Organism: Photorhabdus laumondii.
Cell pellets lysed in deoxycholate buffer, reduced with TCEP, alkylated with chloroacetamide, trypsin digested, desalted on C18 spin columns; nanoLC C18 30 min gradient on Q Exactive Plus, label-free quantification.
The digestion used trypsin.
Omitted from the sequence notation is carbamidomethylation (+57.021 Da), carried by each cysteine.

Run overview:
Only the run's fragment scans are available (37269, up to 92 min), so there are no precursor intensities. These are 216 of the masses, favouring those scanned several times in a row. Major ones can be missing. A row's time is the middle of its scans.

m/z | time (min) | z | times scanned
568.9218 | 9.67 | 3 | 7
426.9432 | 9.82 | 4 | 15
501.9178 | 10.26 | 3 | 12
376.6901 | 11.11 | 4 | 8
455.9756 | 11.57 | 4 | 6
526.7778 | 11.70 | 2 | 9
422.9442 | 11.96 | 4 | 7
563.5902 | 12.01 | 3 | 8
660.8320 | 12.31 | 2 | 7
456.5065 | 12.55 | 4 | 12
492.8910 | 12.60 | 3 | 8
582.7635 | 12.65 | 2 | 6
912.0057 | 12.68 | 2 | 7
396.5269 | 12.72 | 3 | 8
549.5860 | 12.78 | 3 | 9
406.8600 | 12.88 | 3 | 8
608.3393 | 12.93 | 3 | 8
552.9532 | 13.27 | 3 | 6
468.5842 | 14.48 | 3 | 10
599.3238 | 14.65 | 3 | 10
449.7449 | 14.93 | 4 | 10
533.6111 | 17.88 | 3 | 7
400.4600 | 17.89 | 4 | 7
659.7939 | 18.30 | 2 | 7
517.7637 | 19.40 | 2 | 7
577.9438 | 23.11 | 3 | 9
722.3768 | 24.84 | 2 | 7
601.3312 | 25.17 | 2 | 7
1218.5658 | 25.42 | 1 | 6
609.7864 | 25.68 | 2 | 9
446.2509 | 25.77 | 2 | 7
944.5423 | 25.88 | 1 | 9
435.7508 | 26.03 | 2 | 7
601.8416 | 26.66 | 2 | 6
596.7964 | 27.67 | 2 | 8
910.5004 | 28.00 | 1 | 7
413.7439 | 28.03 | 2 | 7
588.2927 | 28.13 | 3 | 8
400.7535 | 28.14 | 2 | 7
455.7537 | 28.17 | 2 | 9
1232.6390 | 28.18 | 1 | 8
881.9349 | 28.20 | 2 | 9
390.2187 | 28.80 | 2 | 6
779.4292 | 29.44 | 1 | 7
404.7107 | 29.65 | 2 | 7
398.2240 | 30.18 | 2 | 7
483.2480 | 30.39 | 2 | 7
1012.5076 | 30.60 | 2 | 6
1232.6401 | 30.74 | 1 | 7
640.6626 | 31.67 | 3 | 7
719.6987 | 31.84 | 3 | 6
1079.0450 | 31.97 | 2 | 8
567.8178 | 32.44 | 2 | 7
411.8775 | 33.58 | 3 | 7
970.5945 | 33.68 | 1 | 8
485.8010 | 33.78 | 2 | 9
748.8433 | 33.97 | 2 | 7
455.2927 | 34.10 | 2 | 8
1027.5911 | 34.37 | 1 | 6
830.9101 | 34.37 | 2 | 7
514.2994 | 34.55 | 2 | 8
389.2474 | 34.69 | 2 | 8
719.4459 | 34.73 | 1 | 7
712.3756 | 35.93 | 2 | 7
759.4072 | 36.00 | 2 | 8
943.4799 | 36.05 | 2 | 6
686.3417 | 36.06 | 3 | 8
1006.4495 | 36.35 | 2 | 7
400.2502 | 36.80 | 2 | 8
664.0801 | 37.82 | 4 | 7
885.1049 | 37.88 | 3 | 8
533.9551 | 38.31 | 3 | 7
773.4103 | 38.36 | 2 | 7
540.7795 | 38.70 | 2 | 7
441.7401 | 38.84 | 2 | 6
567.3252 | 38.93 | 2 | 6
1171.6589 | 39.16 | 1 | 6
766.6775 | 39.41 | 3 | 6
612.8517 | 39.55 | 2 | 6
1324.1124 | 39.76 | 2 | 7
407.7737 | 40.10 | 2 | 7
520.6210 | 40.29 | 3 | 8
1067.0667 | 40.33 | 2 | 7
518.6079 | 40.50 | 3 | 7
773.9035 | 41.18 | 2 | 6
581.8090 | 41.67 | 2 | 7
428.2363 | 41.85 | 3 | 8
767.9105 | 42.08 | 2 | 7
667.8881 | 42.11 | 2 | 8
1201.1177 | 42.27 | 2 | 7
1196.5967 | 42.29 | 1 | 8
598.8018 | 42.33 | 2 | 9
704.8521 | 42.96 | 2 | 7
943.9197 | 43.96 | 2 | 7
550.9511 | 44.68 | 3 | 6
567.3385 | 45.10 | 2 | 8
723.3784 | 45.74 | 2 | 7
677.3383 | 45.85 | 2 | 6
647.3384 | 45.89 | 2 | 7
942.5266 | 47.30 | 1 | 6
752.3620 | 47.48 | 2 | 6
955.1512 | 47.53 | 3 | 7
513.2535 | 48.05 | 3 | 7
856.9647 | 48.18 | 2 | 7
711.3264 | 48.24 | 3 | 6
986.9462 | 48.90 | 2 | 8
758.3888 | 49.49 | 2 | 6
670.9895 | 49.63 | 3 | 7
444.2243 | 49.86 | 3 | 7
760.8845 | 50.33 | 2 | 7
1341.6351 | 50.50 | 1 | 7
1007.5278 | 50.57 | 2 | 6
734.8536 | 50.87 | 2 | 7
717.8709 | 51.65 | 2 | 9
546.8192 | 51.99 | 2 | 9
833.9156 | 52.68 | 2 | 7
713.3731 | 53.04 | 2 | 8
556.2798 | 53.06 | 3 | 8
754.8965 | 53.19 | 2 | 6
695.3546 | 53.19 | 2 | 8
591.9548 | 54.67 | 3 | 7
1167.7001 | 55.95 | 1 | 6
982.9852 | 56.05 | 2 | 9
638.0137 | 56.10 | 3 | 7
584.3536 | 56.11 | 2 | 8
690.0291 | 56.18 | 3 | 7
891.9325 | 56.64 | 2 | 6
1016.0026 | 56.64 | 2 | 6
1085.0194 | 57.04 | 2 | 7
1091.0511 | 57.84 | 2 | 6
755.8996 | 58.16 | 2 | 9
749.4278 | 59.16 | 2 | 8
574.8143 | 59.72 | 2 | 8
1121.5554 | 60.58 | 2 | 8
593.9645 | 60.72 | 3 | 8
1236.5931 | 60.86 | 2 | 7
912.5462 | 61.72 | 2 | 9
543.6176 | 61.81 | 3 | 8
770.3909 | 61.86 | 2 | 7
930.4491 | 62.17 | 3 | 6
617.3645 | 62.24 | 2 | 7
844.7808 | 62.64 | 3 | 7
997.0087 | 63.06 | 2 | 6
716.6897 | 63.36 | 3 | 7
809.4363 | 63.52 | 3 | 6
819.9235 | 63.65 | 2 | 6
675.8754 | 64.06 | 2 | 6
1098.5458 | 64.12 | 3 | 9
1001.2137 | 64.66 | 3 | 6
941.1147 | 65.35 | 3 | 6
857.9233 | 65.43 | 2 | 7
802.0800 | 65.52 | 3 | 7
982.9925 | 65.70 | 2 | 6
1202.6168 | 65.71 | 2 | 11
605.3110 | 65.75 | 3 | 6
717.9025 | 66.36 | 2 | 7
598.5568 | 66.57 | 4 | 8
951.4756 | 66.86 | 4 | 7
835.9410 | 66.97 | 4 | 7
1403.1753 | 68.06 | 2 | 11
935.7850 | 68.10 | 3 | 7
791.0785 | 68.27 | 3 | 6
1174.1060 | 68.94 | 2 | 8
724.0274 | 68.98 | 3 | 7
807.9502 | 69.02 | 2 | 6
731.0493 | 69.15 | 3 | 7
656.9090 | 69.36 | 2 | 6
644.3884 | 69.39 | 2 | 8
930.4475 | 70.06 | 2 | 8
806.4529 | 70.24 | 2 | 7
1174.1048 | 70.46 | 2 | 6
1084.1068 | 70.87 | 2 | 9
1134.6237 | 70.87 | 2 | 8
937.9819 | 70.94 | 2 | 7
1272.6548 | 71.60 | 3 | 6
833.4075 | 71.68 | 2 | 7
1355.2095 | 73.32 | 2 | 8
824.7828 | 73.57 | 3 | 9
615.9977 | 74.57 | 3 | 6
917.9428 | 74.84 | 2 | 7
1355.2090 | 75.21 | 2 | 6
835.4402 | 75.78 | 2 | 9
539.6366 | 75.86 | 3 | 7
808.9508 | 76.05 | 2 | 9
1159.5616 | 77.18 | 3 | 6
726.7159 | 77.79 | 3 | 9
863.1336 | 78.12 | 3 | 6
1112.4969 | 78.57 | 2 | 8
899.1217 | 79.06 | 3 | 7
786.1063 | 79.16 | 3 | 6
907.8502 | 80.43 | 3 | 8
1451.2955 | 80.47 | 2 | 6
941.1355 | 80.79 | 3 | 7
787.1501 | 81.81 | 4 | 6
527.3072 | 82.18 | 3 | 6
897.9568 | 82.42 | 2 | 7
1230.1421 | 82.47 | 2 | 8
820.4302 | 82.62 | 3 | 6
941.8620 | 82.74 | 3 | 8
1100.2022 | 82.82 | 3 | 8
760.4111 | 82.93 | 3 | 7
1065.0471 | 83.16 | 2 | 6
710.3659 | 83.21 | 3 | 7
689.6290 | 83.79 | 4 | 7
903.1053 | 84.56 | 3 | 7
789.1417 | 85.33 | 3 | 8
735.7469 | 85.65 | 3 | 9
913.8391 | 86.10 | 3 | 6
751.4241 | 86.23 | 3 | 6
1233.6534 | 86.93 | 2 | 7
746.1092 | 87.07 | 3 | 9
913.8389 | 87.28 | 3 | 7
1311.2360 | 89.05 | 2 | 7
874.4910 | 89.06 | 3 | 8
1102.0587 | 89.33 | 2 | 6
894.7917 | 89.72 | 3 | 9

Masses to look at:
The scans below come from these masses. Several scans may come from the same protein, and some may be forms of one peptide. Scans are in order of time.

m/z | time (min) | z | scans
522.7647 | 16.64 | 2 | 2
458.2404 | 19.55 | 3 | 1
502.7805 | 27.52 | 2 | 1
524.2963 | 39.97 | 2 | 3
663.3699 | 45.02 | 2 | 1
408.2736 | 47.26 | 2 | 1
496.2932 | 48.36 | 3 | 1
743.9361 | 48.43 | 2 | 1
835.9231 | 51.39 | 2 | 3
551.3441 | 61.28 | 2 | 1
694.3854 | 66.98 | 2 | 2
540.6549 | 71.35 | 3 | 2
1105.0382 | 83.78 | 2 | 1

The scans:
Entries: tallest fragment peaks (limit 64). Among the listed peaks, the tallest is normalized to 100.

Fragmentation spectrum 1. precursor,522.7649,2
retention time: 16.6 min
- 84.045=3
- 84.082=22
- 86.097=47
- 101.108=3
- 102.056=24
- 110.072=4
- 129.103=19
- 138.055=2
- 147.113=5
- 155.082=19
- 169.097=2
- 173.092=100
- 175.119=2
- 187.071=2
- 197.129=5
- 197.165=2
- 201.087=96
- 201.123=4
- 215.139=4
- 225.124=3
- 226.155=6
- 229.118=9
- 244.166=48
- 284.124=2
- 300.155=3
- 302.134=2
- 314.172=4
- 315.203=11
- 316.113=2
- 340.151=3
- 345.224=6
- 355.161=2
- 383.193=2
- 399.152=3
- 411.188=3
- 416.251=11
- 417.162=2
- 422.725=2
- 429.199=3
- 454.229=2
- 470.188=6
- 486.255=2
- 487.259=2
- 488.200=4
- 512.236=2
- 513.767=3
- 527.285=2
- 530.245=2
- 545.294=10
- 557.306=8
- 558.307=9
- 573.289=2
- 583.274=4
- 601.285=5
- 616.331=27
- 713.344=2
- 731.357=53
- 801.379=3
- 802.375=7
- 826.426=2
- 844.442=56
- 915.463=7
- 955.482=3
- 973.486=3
Ranked matches: {"AELDAETAPK": "99%"}
Peak labels:
mz,ion
147.113,y1 +K
244.166,y2 +P
315.203,y3 +A
416.251,y4 +T
545.294,y5 +E
616.331,y6 +A
731.357,y7 +D
844.442,y8 +L
422.725,y8++
973.486,y9 +E
201.087,b2 +AE
314.172,b3 +L
429.199,b4 +D
129.103,y1-H2O
226.155,y2-H2O
527.285,y5-H2O
300.155,y6-NH3++
713.344,y7-H2O
826.426,y8-H2O
955.482,y9-H2O
411.188,b4-H2O
173.092,a2
169.097,AP internal
187.071,DA internal
201.123,LD-CO internal
229.118,LD internal
284.124,AET-H2O internal
302.134,AET internal
316.113,DAE internal
417.162,DAET internal
84.045,E-H2O immonium
84.082,K-NH3 immonium
86.097,L/I immonium
101.108,K immonium
102.056,E immonium
Probable co-eluting peptide: KLEDPDGIR/2 at m/z 521.78, with y1 175.119, y3 345.224, b4 486.255, y5 557.306, y7 801.379

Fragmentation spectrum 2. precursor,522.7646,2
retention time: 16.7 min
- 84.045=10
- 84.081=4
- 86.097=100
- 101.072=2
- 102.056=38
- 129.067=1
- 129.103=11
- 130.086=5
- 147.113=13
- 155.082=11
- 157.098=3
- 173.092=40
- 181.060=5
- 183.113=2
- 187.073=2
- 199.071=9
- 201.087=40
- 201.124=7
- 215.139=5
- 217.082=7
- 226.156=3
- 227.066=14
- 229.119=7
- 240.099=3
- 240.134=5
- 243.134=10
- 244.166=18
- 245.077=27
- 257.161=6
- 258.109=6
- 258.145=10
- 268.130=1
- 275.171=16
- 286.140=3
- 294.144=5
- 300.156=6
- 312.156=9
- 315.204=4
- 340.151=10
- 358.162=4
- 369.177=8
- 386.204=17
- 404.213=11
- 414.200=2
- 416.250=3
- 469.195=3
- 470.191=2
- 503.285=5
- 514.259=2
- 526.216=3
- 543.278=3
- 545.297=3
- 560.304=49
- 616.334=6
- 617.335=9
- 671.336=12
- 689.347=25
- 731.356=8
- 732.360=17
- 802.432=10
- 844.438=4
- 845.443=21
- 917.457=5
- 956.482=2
The same precursor as scan 1 and at about the same time. Recurring here: that scan's y1, y2, y3, y4, y5, y6, y7 and y8.
Ranked matches: {"AELDAETAPK": "99%"}
Peak labels:
mz,ion
147.113,y1 +K
244.166,y2 +P
315.204,y3 +A
416.250,y4 +T
545.297,y5 +E
616.334,y6 +A
731.356,y7 +D
844.438,y8 +L
201.087,b2 +AE
129.103,y1-H2O
130.086,y1-NH3
226.156,y2-H2O
300.156,y6-NH3++
173.092,a2
514.259,parent-NH3++
340.151,ELD-H2O internal
358.162,ELD internal
84.045,E-H2O immonium
84.081,K-NH3 immonium
86.097,L/I immonium
102.056,E immonium

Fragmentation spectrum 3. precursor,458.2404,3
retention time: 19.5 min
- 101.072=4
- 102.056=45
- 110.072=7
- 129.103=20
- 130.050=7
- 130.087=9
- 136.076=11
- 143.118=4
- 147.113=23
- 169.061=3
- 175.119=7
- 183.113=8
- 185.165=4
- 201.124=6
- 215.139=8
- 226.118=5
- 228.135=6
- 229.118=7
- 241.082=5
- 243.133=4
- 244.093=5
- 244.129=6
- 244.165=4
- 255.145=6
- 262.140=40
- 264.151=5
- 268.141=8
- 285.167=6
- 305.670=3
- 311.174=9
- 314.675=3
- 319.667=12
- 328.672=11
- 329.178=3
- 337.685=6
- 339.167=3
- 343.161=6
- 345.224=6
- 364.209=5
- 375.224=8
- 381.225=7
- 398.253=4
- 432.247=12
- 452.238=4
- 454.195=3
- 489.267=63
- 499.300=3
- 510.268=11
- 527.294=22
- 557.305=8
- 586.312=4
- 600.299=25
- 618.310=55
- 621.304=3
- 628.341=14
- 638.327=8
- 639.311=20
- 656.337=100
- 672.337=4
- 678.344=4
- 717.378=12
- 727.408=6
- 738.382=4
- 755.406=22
Ranked matches: {"QRIEEVEGGLDK": "99%"}
Peak labels:
mz,ion
147.113,y1 +K
262.140,y2 +D
375.224,y3 +L
432.247,y4 +G
489.267,y5 +G
618.310,y6 +E
717.378,y7 +V
285.167,b2 +QR
398.253,b3 +I
527.294,b4 +E
264.151,b4++
656.337,b5 +E
328.672,b5++
755.406,b6 +V
129.103,y1-H2O
130.087,y1-NH3
244.129,y2-H2O
600.299,y6-H2O
268.141,b2-NH3
381.225,b3-NH3
510.268,b4-NH3
255.145,b4-H2O++
638.327,b5-H2O
639.311,b5-NH3
319.667,b5-H2O++
738.382,b6-NH3
101.072,a1
499.300,a4
628.341,a5
727.408,a6
452.238,parent-H2O+++
201.124,EV-CO internal
215.139,IE-CO internal
228.135,GGL internal
229.118,EV internal
243.133,IE internal
244.093,EGG internal
343.161,VEGG internal
102.056,E immonium
329.178,b5++ M+1

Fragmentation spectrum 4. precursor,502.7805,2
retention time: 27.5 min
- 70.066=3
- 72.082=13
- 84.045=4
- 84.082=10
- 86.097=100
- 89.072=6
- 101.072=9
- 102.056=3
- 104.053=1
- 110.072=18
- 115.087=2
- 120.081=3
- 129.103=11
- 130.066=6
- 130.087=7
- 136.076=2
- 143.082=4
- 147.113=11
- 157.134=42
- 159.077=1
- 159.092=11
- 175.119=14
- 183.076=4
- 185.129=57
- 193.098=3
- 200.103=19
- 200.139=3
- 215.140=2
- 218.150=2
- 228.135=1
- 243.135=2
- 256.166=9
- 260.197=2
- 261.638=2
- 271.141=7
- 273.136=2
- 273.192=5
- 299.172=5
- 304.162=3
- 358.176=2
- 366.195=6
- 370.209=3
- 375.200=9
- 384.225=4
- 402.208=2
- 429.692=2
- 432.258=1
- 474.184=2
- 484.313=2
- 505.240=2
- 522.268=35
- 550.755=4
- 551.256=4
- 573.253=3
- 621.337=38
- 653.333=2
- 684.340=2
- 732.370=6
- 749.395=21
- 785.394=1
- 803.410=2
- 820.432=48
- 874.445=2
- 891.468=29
Ranked matches: {"IAAQVFAER": "99%"}
Peak labels:
mz,ion
175.119,y1 +R
304.162,y2 +E
375.200,y3 +A
522.268,y4 +F
261.638,y4++
621.337,y5 +V
749.395,y6 +Q
820.432,y7 +A
891.468,y8 +A
185.129,b2 +IA
256.166,b3 +A
384.225,b4 +Q
358.176,y3-NH3
505.240,y4-NH3
732.370,y6-NH3
366.195,y6-H2O++
803.410,y7-NH3
402.208,y7-NH3++
874.445,y8-NH3
157.134,a2
115.087,AA-CO internal
143.082,AA internal
200.103,AQ internal
200.139,QV-CO internal
228.135,QV internal
271.141,AAQ internal
299.172,AQV internal
370.209,AAQV internal
72.082,V immonium
84.045,E-H2O immonium
86.097,L/I immonium
101.072,Q immonium
102.056,E immonium
120.081,F immonium

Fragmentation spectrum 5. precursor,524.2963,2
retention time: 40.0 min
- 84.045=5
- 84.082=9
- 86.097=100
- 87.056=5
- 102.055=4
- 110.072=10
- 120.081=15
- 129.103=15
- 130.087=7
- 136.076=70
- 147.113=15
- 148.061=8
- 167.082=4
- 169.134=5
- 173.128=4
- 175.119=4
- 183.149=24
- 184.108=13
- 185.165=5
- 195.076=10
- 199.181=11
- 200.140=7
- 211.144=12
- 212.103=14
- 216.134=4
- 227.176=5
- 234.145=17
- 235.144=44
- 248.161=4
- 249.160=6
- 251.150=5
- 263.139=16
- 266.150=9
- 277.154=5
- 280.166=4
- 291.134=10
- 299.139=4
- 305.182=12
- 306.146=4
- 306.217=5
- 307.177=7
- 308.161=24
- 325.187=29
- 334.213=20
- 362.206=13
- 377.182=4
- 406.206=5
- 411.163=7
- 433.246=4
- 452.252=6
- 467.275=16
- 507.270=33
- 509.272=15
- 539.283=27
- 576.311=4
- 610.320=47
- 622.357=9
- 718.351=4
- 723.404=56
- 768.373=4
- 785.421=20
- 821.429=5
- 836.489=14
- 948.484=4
Ranked matches: {"NPILASFASK": "99%"}
Peak labels:
mz,ion
147.113,y1 +K
234.145,y2 +S
305.182,y3 +A
452.252,y4 +F
539.283,y5 +S
610.320,y6 +A
723.404,y7 +L
362.206,y7++
836.489,y8 +I
467.275,y9++ +P
212.103,b2 +NP
325.187,b3 +I
129.103,y1-H2O
130.087,y1-NH3
216.134,y2-H2O
195.076,b2-NH3
307.177,b3-H2O
308.161,b3-NH3
87.056,a1
184.108,a2
183.149,PI-CO internal
199.181,IL-CO internal
211.144,PI internal
227.176,IL internal
306.146,ASF internal
377.182,ASFA internal
84.082,K-NH3 immonium
86.097,L/I immonium
120.081,F immonium

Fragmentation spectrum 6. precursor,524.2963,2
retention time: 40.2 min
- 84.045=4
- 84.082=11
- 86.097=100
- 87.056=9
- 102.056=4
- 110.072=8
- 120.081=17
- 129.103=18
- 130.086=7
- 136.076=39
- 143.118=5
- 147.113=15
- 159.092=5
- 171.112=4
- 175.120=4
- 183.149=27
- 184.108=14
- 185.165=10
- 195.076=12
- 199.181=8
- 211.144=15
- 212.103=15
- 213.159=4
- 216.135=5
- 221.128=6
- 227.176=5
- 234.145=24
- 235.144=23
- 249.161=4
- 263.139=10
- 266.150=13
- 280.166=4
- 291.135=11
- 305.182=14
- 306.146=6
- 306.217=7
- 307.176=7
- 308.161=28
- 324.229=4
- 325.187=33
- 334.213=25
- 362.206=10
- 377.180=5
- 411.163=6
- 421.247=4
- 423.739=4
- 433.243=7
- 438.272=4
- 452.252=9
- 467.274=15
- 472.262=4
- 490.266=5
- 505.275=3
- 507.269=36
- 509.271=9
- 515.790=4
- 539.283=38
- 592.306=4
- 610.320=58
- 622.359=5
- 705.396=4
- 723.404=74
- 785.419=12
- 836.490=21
Same precursor as scan 5 and at about the same time. The peaks in common include scan 5's y3, y4, y5, y6, y7, y7++, y8 and y9++.
Ranked matches: {"NPILASFASK": "99%"}
Peak labels:
mz,ion
147.113,y1 +K
234.145,y2 +S
305.182,y3 +A
452.252,y4 +F
539.283,y5 +S
610.320,y6 +A
723.404,y7 +L
362.206,y7++
836.490,y8 +I
467.274,y9++ +P
212.103,b2 +NP
325.187,b3 +I
438.272,b4 +L
129.103,y1-H2O
130.086,y1-NH3
216.135,y2-H2O
592.306,y6-H2O
705.396,y7-H2O
195.076,b2-NH3
307.176,b3-H2O
308.161,b3-NH3
421.247,b4-NH3
87.056,a1
184.108,a2
183.149,PI-CO internal
199.181,IL-CO internal
211.144,PI internal
227.176,IL internal
306.146,ASF internal
324.229,PIL internal
377.180,ASFA internal
84.082,K-NH3 immonium
86.097,L/I immonium
120.081,F immonium

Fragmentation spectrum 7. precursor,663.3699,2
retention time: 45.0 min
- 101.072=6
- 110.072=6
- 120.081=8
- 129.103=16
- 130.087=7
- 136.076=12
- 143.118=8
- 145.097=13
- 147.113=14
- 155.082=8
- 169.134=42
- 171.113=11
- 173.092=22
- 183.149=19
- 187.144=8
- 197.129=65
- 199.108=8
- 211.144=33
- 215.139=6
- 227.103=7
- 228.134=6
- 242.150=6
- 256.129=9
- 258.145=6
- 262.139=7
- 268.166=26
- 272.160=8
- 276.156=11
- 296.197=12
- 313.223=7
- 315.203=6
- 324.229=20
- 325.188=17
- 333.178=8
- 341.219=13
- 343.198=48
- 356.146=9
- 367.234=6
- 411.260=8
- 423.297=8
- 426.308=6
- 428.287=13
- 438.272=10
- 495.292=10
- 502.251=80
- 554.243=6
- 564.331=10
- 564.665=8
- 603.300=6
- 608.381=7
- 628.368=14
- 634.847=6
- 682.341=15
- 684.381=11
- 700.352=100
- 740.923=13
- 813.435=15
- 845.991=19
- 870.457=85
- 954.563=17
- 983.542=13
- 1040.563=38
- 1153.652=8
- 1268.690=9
Ranked matches: {"ATLGIGLPTPEEK": "99%"}
Peak labels:
mz,ion
147.113,y1 +K
276.156,y2 +E
502.251,y4 +PE
603.300,y5 +T
700.352,y6 +P
813.435,y7 +L
870.457,y8 +G
983.542,y9 +I
1040.563,y10 +G
1153.652,y11 +L
173.092,b2 +AT
343.198,b4 +LG
129.103,y1-H2O
130.087,y1-NH3
258.145,y2-H2O
682.341,y6-H2O
155.082,b2-H2O
268.166,b3-H2O
325.188,b4-H2O
438.272,b5-H2O
495.292,b6-H2O
608.381,b7-H2O
145.097,a2
315.203,a4
143.118,LG-CO internal
171.113,LG internal
183.149,LP-CO internal
187.144,TL-CO internal
197.129,TL-H2O internal
199.108,PT internal
211.144,LP internal
215.139,TL internal
227.103,PE internal
228.134,GIG internal
272.160,TLG internal
341.219,LGIG internal
356.146,PEE internal
554.243,PTPEE internal

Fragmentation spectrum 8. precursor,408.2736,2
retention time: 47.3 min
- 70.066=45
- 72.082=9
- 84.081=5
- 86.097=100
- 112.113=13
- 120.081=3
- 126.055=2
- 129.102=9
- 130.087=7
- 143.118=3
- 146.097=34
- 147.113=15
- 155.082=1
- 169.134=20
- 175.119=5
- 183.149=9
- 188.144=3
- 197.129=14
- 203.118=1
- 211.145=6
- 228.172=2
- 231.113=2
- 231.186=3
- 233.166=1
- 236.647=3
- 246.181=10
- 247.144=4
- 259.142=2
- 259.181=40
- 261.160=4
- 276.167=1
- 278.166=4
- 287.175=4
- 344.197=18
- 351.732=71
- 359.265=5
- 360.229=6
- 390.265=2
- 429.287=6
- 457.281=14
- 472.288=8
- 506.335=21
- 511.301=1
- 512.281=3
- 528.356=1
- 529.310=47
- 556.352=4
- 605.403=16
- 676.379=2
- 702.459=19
Ranked matches: {"LPVFIVK": "99%"}
Peak labels:
mz,ion
147.113,y1 +K
246.181,y2 +V
359.265,y3 +I
506.335,y4 +F
605.403,y5 +V
702.459,y6 +P
351.732,y6++
211.145,b2 +LP
457.281,b4 +VF
129.102,y1-H2O
130.087,y1-NH3
228.172,y2-H2O
183.149,a2
429.287,a4
169.134,PV-CO internal
197.129,PV internal
233.166,FI-CO internal
247.144,VF internal
261.160,FI internal
344.197,PVF internal
360.229,VFI internal
556.352,PVFIV internal
70.066,P immonium
72.082,V immonium
84.081,K-NH3 immonium
86.097,L/I immonium
120.081,F immonium

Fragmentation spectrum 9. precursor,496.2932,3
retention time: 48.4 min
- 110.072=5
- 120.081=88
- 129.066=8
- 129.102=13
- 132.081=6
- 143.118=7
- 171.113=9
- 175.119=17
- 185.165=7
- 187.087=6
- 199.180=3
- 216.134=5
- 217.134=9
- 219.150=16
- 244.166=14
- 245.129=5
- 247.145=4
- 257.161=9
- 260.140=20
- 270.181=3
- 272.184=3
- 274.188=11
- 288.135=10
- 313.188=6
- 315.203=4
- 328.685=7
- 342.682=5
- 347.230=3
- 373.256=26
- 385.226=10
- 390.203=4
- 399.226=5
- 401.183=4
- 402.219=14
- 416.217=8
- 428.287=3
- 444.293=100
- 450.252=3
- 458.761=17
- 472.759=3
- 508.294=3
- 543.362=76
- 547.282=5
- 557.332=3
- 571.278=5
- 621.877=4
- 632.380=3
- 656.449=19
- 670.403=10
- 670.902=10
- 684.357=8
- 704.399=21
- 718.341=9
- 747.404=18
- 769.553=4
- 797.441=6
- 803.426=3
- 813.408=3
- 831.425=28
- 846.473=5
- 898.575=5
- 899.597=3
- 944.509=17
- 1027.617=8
Ranked matches: {"FPSKEELLVAVVR": "99%"}
Peak labels:
mz,ion
175.119,y1 +R
274.188,y2 +V
373.256,y3 +V
444.293,y4 +A
543.362,y5 +V
272.184,y5++
656.449,y6 +L
898.575,y8 +EL
1027.617,y9 +E
621.877,y11++ +SK
670.403,y12++ +P
245.129,b2 +FP
718.341,b6
831.425,b7 +L
416.217,b7++
944.509,b8 +L
472.759,b8++
257.161,y2-NH3
813.408,b7-H2O
217.134,a2
803.426,a7
143.118,VA-CO internal
171.113,VA internal
216.134,SK internal
270.181,VAV internal
313.188,PSK internal
571.278,PSKEE internal
684.357,PSKEEL internal
120.081,F immonium
670.902,y12++ M+1
Probable co-eluting peptide: FVDWVLSK/2 at m/z 497.27, with b2 247.145, y3 347.230, y5 632.380, y6 747.404, y7 846.473

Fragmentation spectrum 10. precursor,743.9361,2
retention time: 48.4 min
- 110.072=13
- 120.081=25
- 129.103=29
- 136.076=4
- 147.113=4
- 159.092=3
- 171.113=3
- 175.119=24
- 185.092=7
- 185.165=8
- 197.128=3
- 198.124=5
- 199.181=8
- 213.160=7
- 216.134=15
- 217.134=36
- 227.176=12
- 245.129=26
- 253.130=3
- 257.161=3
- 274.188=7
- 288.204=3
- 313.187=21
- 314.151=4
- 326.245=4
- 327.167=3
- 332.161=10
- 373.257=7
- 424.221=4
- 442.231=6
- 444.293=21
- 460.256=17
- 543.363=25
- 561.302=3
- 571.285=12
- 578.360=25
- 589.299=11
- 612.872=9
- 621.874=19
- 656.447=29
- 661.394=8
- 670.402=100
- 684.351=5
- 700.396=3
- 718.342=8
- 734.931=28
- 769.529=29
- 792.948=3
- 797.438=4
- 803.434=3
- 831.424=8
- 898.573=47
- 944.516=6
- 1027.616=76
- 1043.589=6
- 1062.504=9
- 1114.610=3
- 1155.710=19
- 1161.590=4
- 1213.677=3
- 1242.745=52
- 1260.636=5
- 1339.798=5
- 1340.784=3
Same neutral mass as scan 9, at another charge and at about the same time. Shared peaks include scan 9's y3, y4, y5, y6, y8, y9, y11++ and y12++.
Ranked matches: {"FPSKEELLVAVVR": "99%"}
Peak labels:
mz,ion
175.119,y1 +R
274.188,y2 +V
373.257,y3 +V
444.293,y4 +A
543.363,y5 +V
656.447,y6 +L
769.529,y7 +L
898.573,y8 +E
1027.616,y9 +E
1155.710,y10 +K
578.360,y10++
1242.745,y11 +S
621.874,y11++
1339.798,y12 +P
670.402,y12++
245.129,b2 +FP
332.161,b3 +S
460.256,b4 +K
589.299,b5 +E
718.342,b6 +E
831.424,b7 +L
944.516,b8 +L
1114.610,b10 +VA
1213.677,b11 +V
257.161,y2-NH3
612.872,y11-H2O++
661.394,y12-H2O++
314.151,b3-H2O
571.285,b5-H2O
217.134,a2
561.302,a5
803.434,a7
734.931,parent-H2O++
171.113,VA internal
185.092,PS internal
185.165,LV-CO internal
198.124,SK-H2O internal
199.181,LL-CO internal
213.160,LV internal
216.134,SK internal
227.176,LL internal
313.187,PSK internal
326.245,LLV internal
442.231,PSKE internal
684.351,PSKEEL internal
120.081,F immonium
1340.784,y12 M+1

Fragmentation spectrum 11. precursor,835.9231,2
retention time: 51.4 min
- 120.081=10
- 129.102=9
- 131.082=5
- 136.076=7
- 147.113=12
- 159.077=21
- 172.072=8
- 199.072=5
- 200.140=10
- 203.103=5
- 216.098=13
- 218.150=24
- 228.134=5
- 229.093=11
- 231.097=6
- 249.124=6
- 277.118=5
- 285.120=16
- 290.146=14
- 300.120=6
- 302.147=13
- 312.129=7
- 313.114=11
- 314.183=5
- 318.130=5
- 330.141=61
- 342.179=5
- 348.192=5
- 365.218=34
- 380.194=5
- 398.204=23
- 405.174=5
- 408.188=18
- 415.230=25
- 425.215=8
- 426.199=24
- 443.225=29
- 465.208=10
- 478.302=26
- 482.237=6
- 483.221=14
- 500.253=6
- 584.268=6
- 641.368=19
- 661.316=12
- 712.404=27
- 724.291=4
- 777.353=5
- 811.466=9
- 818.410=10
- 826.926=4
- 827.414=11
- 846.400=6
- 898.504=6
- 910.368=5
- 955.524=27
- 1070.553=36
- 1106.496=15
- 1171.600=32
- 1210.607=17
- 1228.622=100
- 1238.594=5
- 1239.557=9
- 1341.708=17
Ranked matches: {"TGGNLGTDGSVAYLFAK": "99%"}
Peak labels:
mz,ion
147.113,y1 +K
218.150,y2 +A
365.218,y3 +F
478.302,y4 +L
641.368,y5 +Y
712.404,y6 +A
811.466,y7 +V
898.504,y8 +S
955.524,y9 +G
1070.553,y10 +D
1171.600,y11 +T
1228.622,y12 +G
1341.708,y13 +L
159.077,b2 +TG
216.098,b3 +G
330.141,b4 +N
443.225,b5 +L
129.102,y1-H2O
200.140,y2-H2O
348.192,y3-NH3
1210.607,y12-H2O
312.129,b4-H2O
313.114,b4-NH3
425.215,b5-H2O
426.199,b5-NH3
482.237,b6-H2O
483.221,b6-NH3
584.268,b7-NH3
131.082,a2
302.147,a4
415.230,a5
826.926,parent-H2O++
827.414,parent-NH3++
172.072,GN internal
228.134,NL internal
229.093,GGN internal
342.179,GGNL internal
120.081,F immonium
136.076,Y immonium

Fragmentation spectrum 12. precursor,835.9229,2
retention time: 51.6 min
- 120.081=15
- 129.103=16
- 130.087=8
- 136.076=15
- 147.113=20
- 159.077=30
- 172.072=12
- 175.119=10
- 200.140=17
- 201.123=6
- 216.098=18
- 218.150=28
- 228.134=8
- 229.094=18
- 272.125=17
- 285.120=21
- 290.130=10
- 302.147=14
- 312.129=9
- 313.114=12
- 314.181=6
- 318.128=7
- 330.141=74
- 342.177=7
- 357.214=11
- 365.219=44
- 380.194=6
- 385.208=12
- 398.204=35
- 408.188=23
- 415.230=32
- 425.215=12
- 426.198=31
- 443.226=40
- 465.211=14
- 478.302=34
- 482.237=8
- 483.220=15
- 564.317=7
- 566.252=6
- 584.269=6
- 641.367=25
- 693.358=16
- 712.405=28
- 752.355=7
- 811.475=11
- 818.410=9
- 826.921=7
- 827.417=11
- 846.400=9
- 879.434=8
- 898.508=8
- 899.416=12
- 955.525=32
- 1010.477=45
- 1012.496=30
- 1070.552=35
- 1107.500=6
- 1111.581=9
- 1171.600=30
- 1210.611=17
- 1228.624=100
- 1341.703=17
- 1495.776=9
The same precursor as scan 11 and at about the same time. The peaks in common include that scan's y6, y7, y8, y9, y10, y11, y12 and y13.
Ranked matches: {"TGGNLGTDGSVAYLFAK": "99%"}
Peak labels:
mz,ion
147.113,y1 +K
218.150,y2 +A
365.219,y3 +F
478.302,y4 +L
641.367,y5 +Y
712.405,y6 +A
811.475,y7 +V
898.508,y8 +S
955.525,y9 +G
1070.552,y10 +D
1171.600,y11 +T
1228.624,y12 +G
1341.703,y13 +L
159.077,b2 +TG
216.098,b3 +G
330.141,b4 +N
443.226,b5 +L
129.103,y1-H2O
130.087,y1-NH3
200.140,y2-H2O
201.123,y2-NH3
1210.611,y12-H2O
312.129,b4-H2O
313.114,b4-NH3
425.215,b5-H2O
426.198,b5-NH3
482.237,b6-H2O
483.220,b6-NH3
584.269,b7-NH3
302.147,a4
415.230,a5
826.921,parent-H2O++
827.417,parent-NH3++
172.072,GN internal
228.134,NL internal
229.094,GGN internal
342.177,GGNL internal
120.081,F immonium
136.076,Y immonium

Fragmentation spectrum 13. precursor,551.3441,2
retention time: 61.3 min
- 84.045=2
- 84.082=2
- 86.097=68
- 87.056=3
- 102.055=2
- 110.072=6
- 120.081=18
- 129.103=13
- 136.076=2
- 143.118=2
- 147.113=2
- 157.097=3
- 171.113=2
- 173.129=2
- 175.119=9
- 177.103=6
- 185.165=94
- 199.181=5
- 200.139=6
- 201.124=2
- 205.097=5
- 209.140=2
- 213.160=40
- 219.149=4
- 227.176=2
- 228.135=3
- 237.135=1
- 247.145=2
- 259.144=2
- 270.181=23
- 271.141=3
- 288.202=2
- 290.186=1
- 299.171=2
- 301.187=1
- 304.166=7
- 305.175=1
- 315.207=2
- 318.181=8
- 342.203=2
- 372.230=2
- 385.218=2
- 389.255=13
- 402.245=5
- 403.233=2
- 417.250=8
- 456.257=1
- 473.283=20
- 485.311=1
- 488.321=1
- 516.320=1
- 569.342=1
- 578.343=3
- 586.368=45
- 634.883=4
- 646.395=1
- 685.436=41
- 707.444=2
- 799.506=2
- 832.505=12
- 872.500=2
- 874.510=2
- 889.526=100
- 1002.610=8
Ranked matches: {"VLGFVLANIR": "99%"}
Peak labels:
mz,ion
175.119,y1 +R
288.202,y2 +I
402.245,y3 +N
473.283,y4 +A
586.368,y5 +L
685.436,y6 +V
832.505,y7 +F
889.526,y8 +G
1002.610,y9 +L
213.160,b2 +VL
270.181,b3 +G
417.250,b4 +F
516.320,b5 +V
385.218,y3-NH3
456.257,y4-NH3
569.342,y5-NH3
872.500,y8-NH3
185.165,a2
389.255,a4
488.321,a5
143.118,LG-CO internal
171.113,LG internal
177.103,GF-CO internal
200.139,NI-CO internal
205.097,GF internal
219.149,FV-CO internal
228.135,NI internal
247.145,FV internal
299.171,LAN internal
304.166,GFV internal
318.181,LGF internal
86.097,L/I immonium
87.056,N immonium
120.081,F immonium

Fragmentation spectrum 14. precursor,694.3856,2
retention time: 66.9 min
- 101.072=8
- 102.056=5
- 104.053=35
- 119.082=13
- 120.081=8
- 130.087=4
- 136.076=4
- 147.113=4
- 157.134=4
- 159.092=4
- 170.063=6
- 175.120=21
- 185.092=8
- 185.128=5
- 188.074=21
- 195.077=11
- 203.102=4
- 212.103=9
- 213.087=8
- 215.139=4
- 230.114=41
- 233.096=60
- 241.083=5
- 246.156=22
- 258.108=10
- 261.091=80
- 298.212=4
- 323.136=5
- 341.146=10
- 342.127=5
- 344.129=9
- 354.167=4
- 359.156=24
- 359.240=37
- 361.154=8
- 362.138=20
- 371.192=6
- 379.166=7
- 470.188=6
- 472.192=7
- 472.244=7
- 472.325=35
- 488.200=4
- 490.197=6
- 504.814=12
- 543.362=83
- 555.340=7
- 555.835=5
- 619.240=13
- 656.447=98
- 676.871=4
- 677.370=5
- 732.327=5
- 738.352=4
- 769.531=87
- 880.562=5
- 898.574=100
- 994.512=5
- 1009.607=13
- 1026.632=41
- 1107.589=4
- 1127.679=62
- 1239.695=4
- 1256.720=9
Ranked matches: {"METQELLAIIAR": "99%"}
Peak labels:
mz,ion
175.120,y1 +R
246.156,y2 +A
359.240,y3 +I
472.325,y4 +I
543.362,y5 +A
656.447,y6 +L
769.531,y7 +L
898.574,y8 +E
1026.632,y9 +Q
1127.679,y10 +T
1256.720,y11 +E
261.091,b2 +ME
362.138,b3 +T
490.197,b4 +Q
619.240,b5 +E
732.327,b6 +L
880.562,y8-H2O
1009.607,y9-NH3
504.814,y9-H2O++
555.340,y10-H2O++
555.835,y10-NH3++
1239.695,y11-NH3
344.129,b3-H2O
472.192,b4-H2O
233.096,a2
157.134,LA-CO internal
185.128,LA internal
212.103,TQ-H2O internal
230.114,TQ internal
258.108,QE internal
298.212,LLA internal
341.146,ETQ-H2O internal
359.156,ETQ internal
371.192,QEL internal
472.244,TQEL internal
488.200,ETQE internal
101.072,Q immonium
102.056,E immonium
104.053,M immonium

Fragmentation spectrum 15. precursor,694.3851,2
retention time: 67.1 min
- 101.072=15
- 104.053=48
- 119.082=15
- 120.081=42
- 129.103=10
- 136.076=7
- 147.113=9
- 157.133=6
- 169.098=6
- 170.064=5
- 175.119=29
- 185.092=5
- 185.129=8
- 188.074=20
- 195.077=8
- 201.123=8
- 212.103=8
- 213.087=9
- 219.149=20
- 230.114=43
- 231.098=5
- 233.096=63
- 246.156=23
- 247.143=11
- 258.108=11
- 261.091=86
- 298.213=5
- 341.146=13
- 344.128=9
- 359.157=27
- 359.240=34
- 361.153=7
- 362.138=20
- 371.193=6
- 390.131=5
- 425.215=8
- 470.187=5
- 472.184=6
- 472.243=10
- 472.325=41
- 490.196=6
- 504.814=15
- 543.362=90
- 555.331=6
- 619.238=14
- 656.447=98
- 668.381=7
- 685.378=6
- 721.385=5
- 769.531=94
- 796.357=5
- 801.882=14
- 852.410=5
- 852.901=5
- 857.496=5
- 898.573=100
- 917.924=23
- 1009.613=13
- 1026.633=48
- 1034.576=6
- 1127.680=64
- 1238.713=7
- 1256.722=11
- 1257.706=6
Same precursor as scan 14 and at about the same time. Recurring here: scan 14's y4, y5, y6, y7, y8, y9, y10 and y11.
Ranked matches: {"METQELLAIIAR": "99%"}
Peak labels:
mz,ion
175.119,y1 +R
246.156,y2 +A
359.240,y3 +I
472.325,y4 +I
543.362,y5 +A
656.447,y6 +L
769.531,y7 +L
898.573,y8 +E
1026.633,y9 +Q
1127.680,y10 +T
1256.722,y11 +E
261.091,b2 +ME
362.138,b3 +T
490.196,b4 +Q
619.238,b5 +E
1009.613,y9-NH3
504.814,y9-H2O++
1238.713,y11-H2O
344.128,b3-H2O
472.184,b4-H2O
233.096,a2
685.378,parent-H2O++
157.133,LA-CO internal
185.129,LA internal
212.103,TQ-H2O internal
213.087,ET-H2O internal
230.114,TQ internal
231.098,ET internal
258.108,QE internal
298.213,LLA internal
341.146,ETQ-H2O internal
359.157,ETQ internal
371.193,QEL internal
472.243,TQEL internal
101.072,Q immonium
104.053,M immonium
1257.706,y11 M+1

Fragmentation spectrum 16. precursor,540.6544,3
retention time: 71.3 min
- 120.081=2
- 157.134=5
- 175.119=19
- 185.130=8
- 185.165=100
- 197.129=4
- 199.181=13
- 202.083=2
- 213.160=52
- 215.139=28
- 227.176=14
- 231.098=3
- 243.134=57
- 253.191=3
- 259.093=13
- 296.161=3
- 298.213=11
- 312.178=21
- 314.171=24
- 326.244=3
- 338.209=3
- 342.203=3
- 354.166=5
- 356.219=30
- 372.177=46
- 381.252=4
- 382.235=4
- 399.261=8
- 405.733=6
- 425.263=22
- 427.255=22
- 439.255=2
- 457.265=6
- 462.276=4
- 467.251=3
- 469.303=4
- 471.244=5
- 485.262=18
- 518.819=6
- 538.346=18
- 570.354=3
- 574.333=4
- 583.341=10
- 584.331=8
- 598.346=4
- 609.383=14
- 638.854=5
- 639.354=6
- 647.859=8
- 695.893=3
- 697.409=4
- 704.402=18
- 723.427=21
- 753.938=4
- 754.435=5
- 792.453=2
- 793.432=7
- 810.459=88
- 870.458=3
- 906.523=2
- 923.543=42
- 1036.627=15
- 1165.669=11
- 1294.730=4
Ranked matches: {"IVLEELISNALIHR": "99%"}
Peak labels:
mz,ion
175.119,y1 +R
312.178,y2 +H
425.263,y3 +I
538.346,y4 +L
609.383,y5 +A
723.427,y6 +N
810.459,y7 +S
405.733,y7++
923.543,y8 +I
462.276,y8++
1036.627,y9 +L
518.819,y9++
1165.669,y10 +E
583.341,y10++
647.859,y11++ +E
704.402,y12++ +L
753.938,y13++ +V
213.160,b2 +IV
326.244,b3 +L
584.331,b5 +EE
697.409,b6 +L
792.453,y7-H2O
793.432,y7-NH3
906.523,y8-NH3
574.333,y10-H2O++
638.854,y11-H2O++
695.893,y12-NH3++
185.165,a2
157.134,AL-CO internal
185.130,AL internal
199.181,LI-CO internal
202.083,SN internal
215.139,LE-CO internal
227.176,LI internal
231.098,EE-CO internal
243.134,LE internal
259.093,EE internal
298.213,ALI internal
338.209,ELI-H2O internal
342.203,VLE internal
354.166,LEE-H2O internal
356.219,ELI internal
372.177,LEE internal
471.244,VLEE internal
485.262,LEEL internal
639.354,y11-H2O++ M+1
754.435,y13++ M+1

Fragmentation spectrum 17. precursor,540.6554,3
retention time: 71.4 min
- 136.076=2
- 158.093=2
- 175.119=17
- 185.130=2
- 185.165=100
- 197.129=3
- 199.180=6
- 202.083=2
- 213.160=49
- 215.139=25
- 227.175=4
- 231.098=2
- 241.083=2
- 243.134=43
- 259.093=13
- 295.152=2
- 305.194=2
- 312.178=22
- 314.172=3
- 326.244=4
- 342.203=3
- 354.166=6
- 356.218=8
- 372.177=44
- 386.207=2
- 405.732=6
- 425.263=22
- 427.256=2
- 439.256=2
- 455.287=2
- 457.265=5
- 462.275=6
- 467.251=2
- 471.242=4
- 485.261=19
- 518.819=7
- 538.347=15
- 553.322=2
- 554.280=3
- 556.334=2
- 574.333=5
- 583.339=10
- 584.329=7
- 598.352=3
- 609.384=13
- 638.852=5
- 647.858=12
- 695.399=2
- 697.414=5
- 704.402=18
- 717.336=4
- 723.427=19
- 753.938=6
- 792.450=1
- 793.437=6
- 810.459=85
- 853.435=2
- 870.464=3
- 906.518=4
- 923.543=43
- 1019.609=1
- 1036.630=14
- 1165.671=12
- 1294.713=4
Same precursor as scan 16 and at about the same time. The peaks in common include that scan's y8++, y9, y9++, y10, y10++, y11++, y12++ and y13++.
Ranked matches: {"IVLEELISNALIHR": "99%"}
Peak labels:
mz,ion
175.119,y1 +R
312.178,y2 +H
425.263,y3 +I
538.347,y4 +L
609.384,y5 +A
305.194,y5++
723.427,y6 +N
810.459,y7 +S
405.732,y7++
923.543,y8 +I
462.275,y8++
1036.630,y9 +L
518.819,y9++
1165.671,y10 +E
583.339,y10++
1294.713,y11 +E
647.858,y11++
704.402,y12++ +L
753.938,y13++ +V
213.160,b2 +IV
326.244,b3 +L
455.287,b4 +E
584.329,b5 +E
697.414,b6 +L
158.093,y1-NH3
295.152,y2-NH3
792.450,y7-H2O
793.437,y7-NH3
906.518,y8-NH3
1019.609,y9-NH3
574.333,y10-H2O++
638.852,y11-H2O++
695.399,y12-H2O++
185.165,a2
556.334,a5
185.130,AL internal
199.180,LI-CO internal
202.083,SN internal
215.139,LE-CO internal
227.175,LI internal
231.098,EE-CO internal
241.083,EE-H2O internal
243.134,LE internal
259.093,EE internal
342.203,VLE internal
354.166,LEE-H2O internal
356.218,ELI internal
372.177,LEE internal
386.207,ISNA internal
471.242,VLEE internal
485.261,LEEL internal

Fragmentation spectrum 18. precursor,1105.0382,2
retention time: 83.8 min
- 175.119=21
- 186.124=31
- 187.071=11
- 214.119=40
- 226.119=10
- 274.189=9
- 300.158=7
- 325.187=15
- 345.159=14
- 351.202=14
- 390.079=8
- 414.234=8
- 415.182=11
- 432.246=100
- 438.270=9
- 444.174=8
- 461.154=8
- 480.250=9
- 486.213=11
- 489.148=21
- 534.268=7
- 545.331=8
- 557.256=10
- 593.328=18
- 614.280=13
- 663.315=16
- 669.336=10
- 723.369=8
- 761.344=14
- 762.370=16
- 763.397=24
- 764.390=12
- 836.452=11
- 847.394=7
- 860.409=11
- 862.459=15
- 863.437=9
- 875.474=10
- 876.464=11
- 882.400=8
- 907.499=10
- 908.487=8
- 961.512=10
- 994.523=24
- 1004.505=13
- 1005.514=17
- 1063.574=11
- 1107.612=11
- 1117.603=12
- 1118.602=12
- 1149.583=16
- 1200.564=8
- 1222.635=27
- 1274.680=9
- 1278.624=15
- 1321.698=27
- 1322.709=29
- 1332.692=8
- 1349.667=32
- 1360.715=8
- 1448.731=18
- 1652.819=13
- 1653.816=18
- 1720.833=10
Ranked matches: {"DALDAAGFVAESAEVSMIPSTK": "99%"}
Peak labels:
mz,ion
432.246,y4
545.331,y5 +I
763.397,y7 +SM
862.459,y8 +V
1149.583,y11 +SAE
1278.624,y12 +E
1349.667,y13 +A
1448.731,y14 +V
1652.819,y16 +GF
187.071,b2 +DA
300.158,b3 +L
415.182,b4 +D
486.213,b5 +A
557.256,b6 +A
614.280,b7 +G
761.344,b8 +F
860.409,b9 +V
414.234,y4-H2O
1200.564,b13-H2O
764.390,y7 M+1
1653.816,y16 M+1

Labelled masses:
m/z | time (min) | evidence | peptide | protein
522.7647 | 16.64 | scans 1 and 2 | AELDAETAPK | plu2109
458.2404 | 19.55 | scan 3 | QRIEEVEGGLDK | TetR family transcriptional regulator (A0A6L9JP95)
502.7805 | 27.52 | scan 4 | IAAQVFAER | TetR family transcriptional regulator (A0A6L9JP95)
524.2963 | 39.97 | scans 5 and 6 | NPILASFASK | ATP-dependent DNA helicase RecG (A0A6L9JPD1)
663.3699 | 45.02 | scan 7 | ATLGIGLPTPEEK | TetR family transcriptional regulator (A0A6L9JP95)
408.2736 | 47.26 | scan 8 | LPVFIVK | ATP-dependent DNA helicase RecG (A0A6L9JPD1)
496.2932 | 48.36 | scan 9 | FPSKEELLVAVVR | TetR family transcriptional regulator (A0A6L9JP95)
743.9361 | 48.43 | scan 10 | FPSKEELLVAVVR | TetR family transcriptional regulator (A0A6L9JP95)
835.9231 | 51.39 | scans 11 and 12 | TGGNLGTDGSVAYLFAK | plu2109
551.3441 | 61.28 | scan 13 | VLGFVLANIR | ATP-dependent DNA helicase RecG (A0A6L9JPD1)
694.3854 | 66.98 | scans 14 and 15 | METQELLAIIAR | ATP-dependent DNA helicase RecG (A0A6L9JPD1)
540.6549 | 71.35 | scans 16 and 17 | IVLEELISNALIHR | ATP-dependent DNA helicase RecG (A0A6L9JPD1)
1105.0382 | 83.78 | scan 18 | DALDAAGFVAESAEVSMIPSTK | plu2109

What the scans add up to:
- Scans 1, 2, 11, 12 and 18: 3 peptides of Probable transcriptional regulatory protein plu2109 (plu2109, Q7N550). These scans cover residues 120-136 and 185-216 of its 247 residues.
- Scans 3, 4, 7, 9 and 10: 4 peptides of TetR family transcriptional regulator (GPY51_18020, A0A6L9JP95). These scans cover residues 31-39, 64-88 and 186-198 of its 224 residues.
- Scans 5, 6, 8, 13, 14, 15, 16 and 17: 5 peptides of ATP-dependent DNA helicase RecG (GPY51_12160, A0A6L9JPD1). These scans cover residues 1-12, 214-220, 251-260, 279-292 and 335-344 of its 387 residues.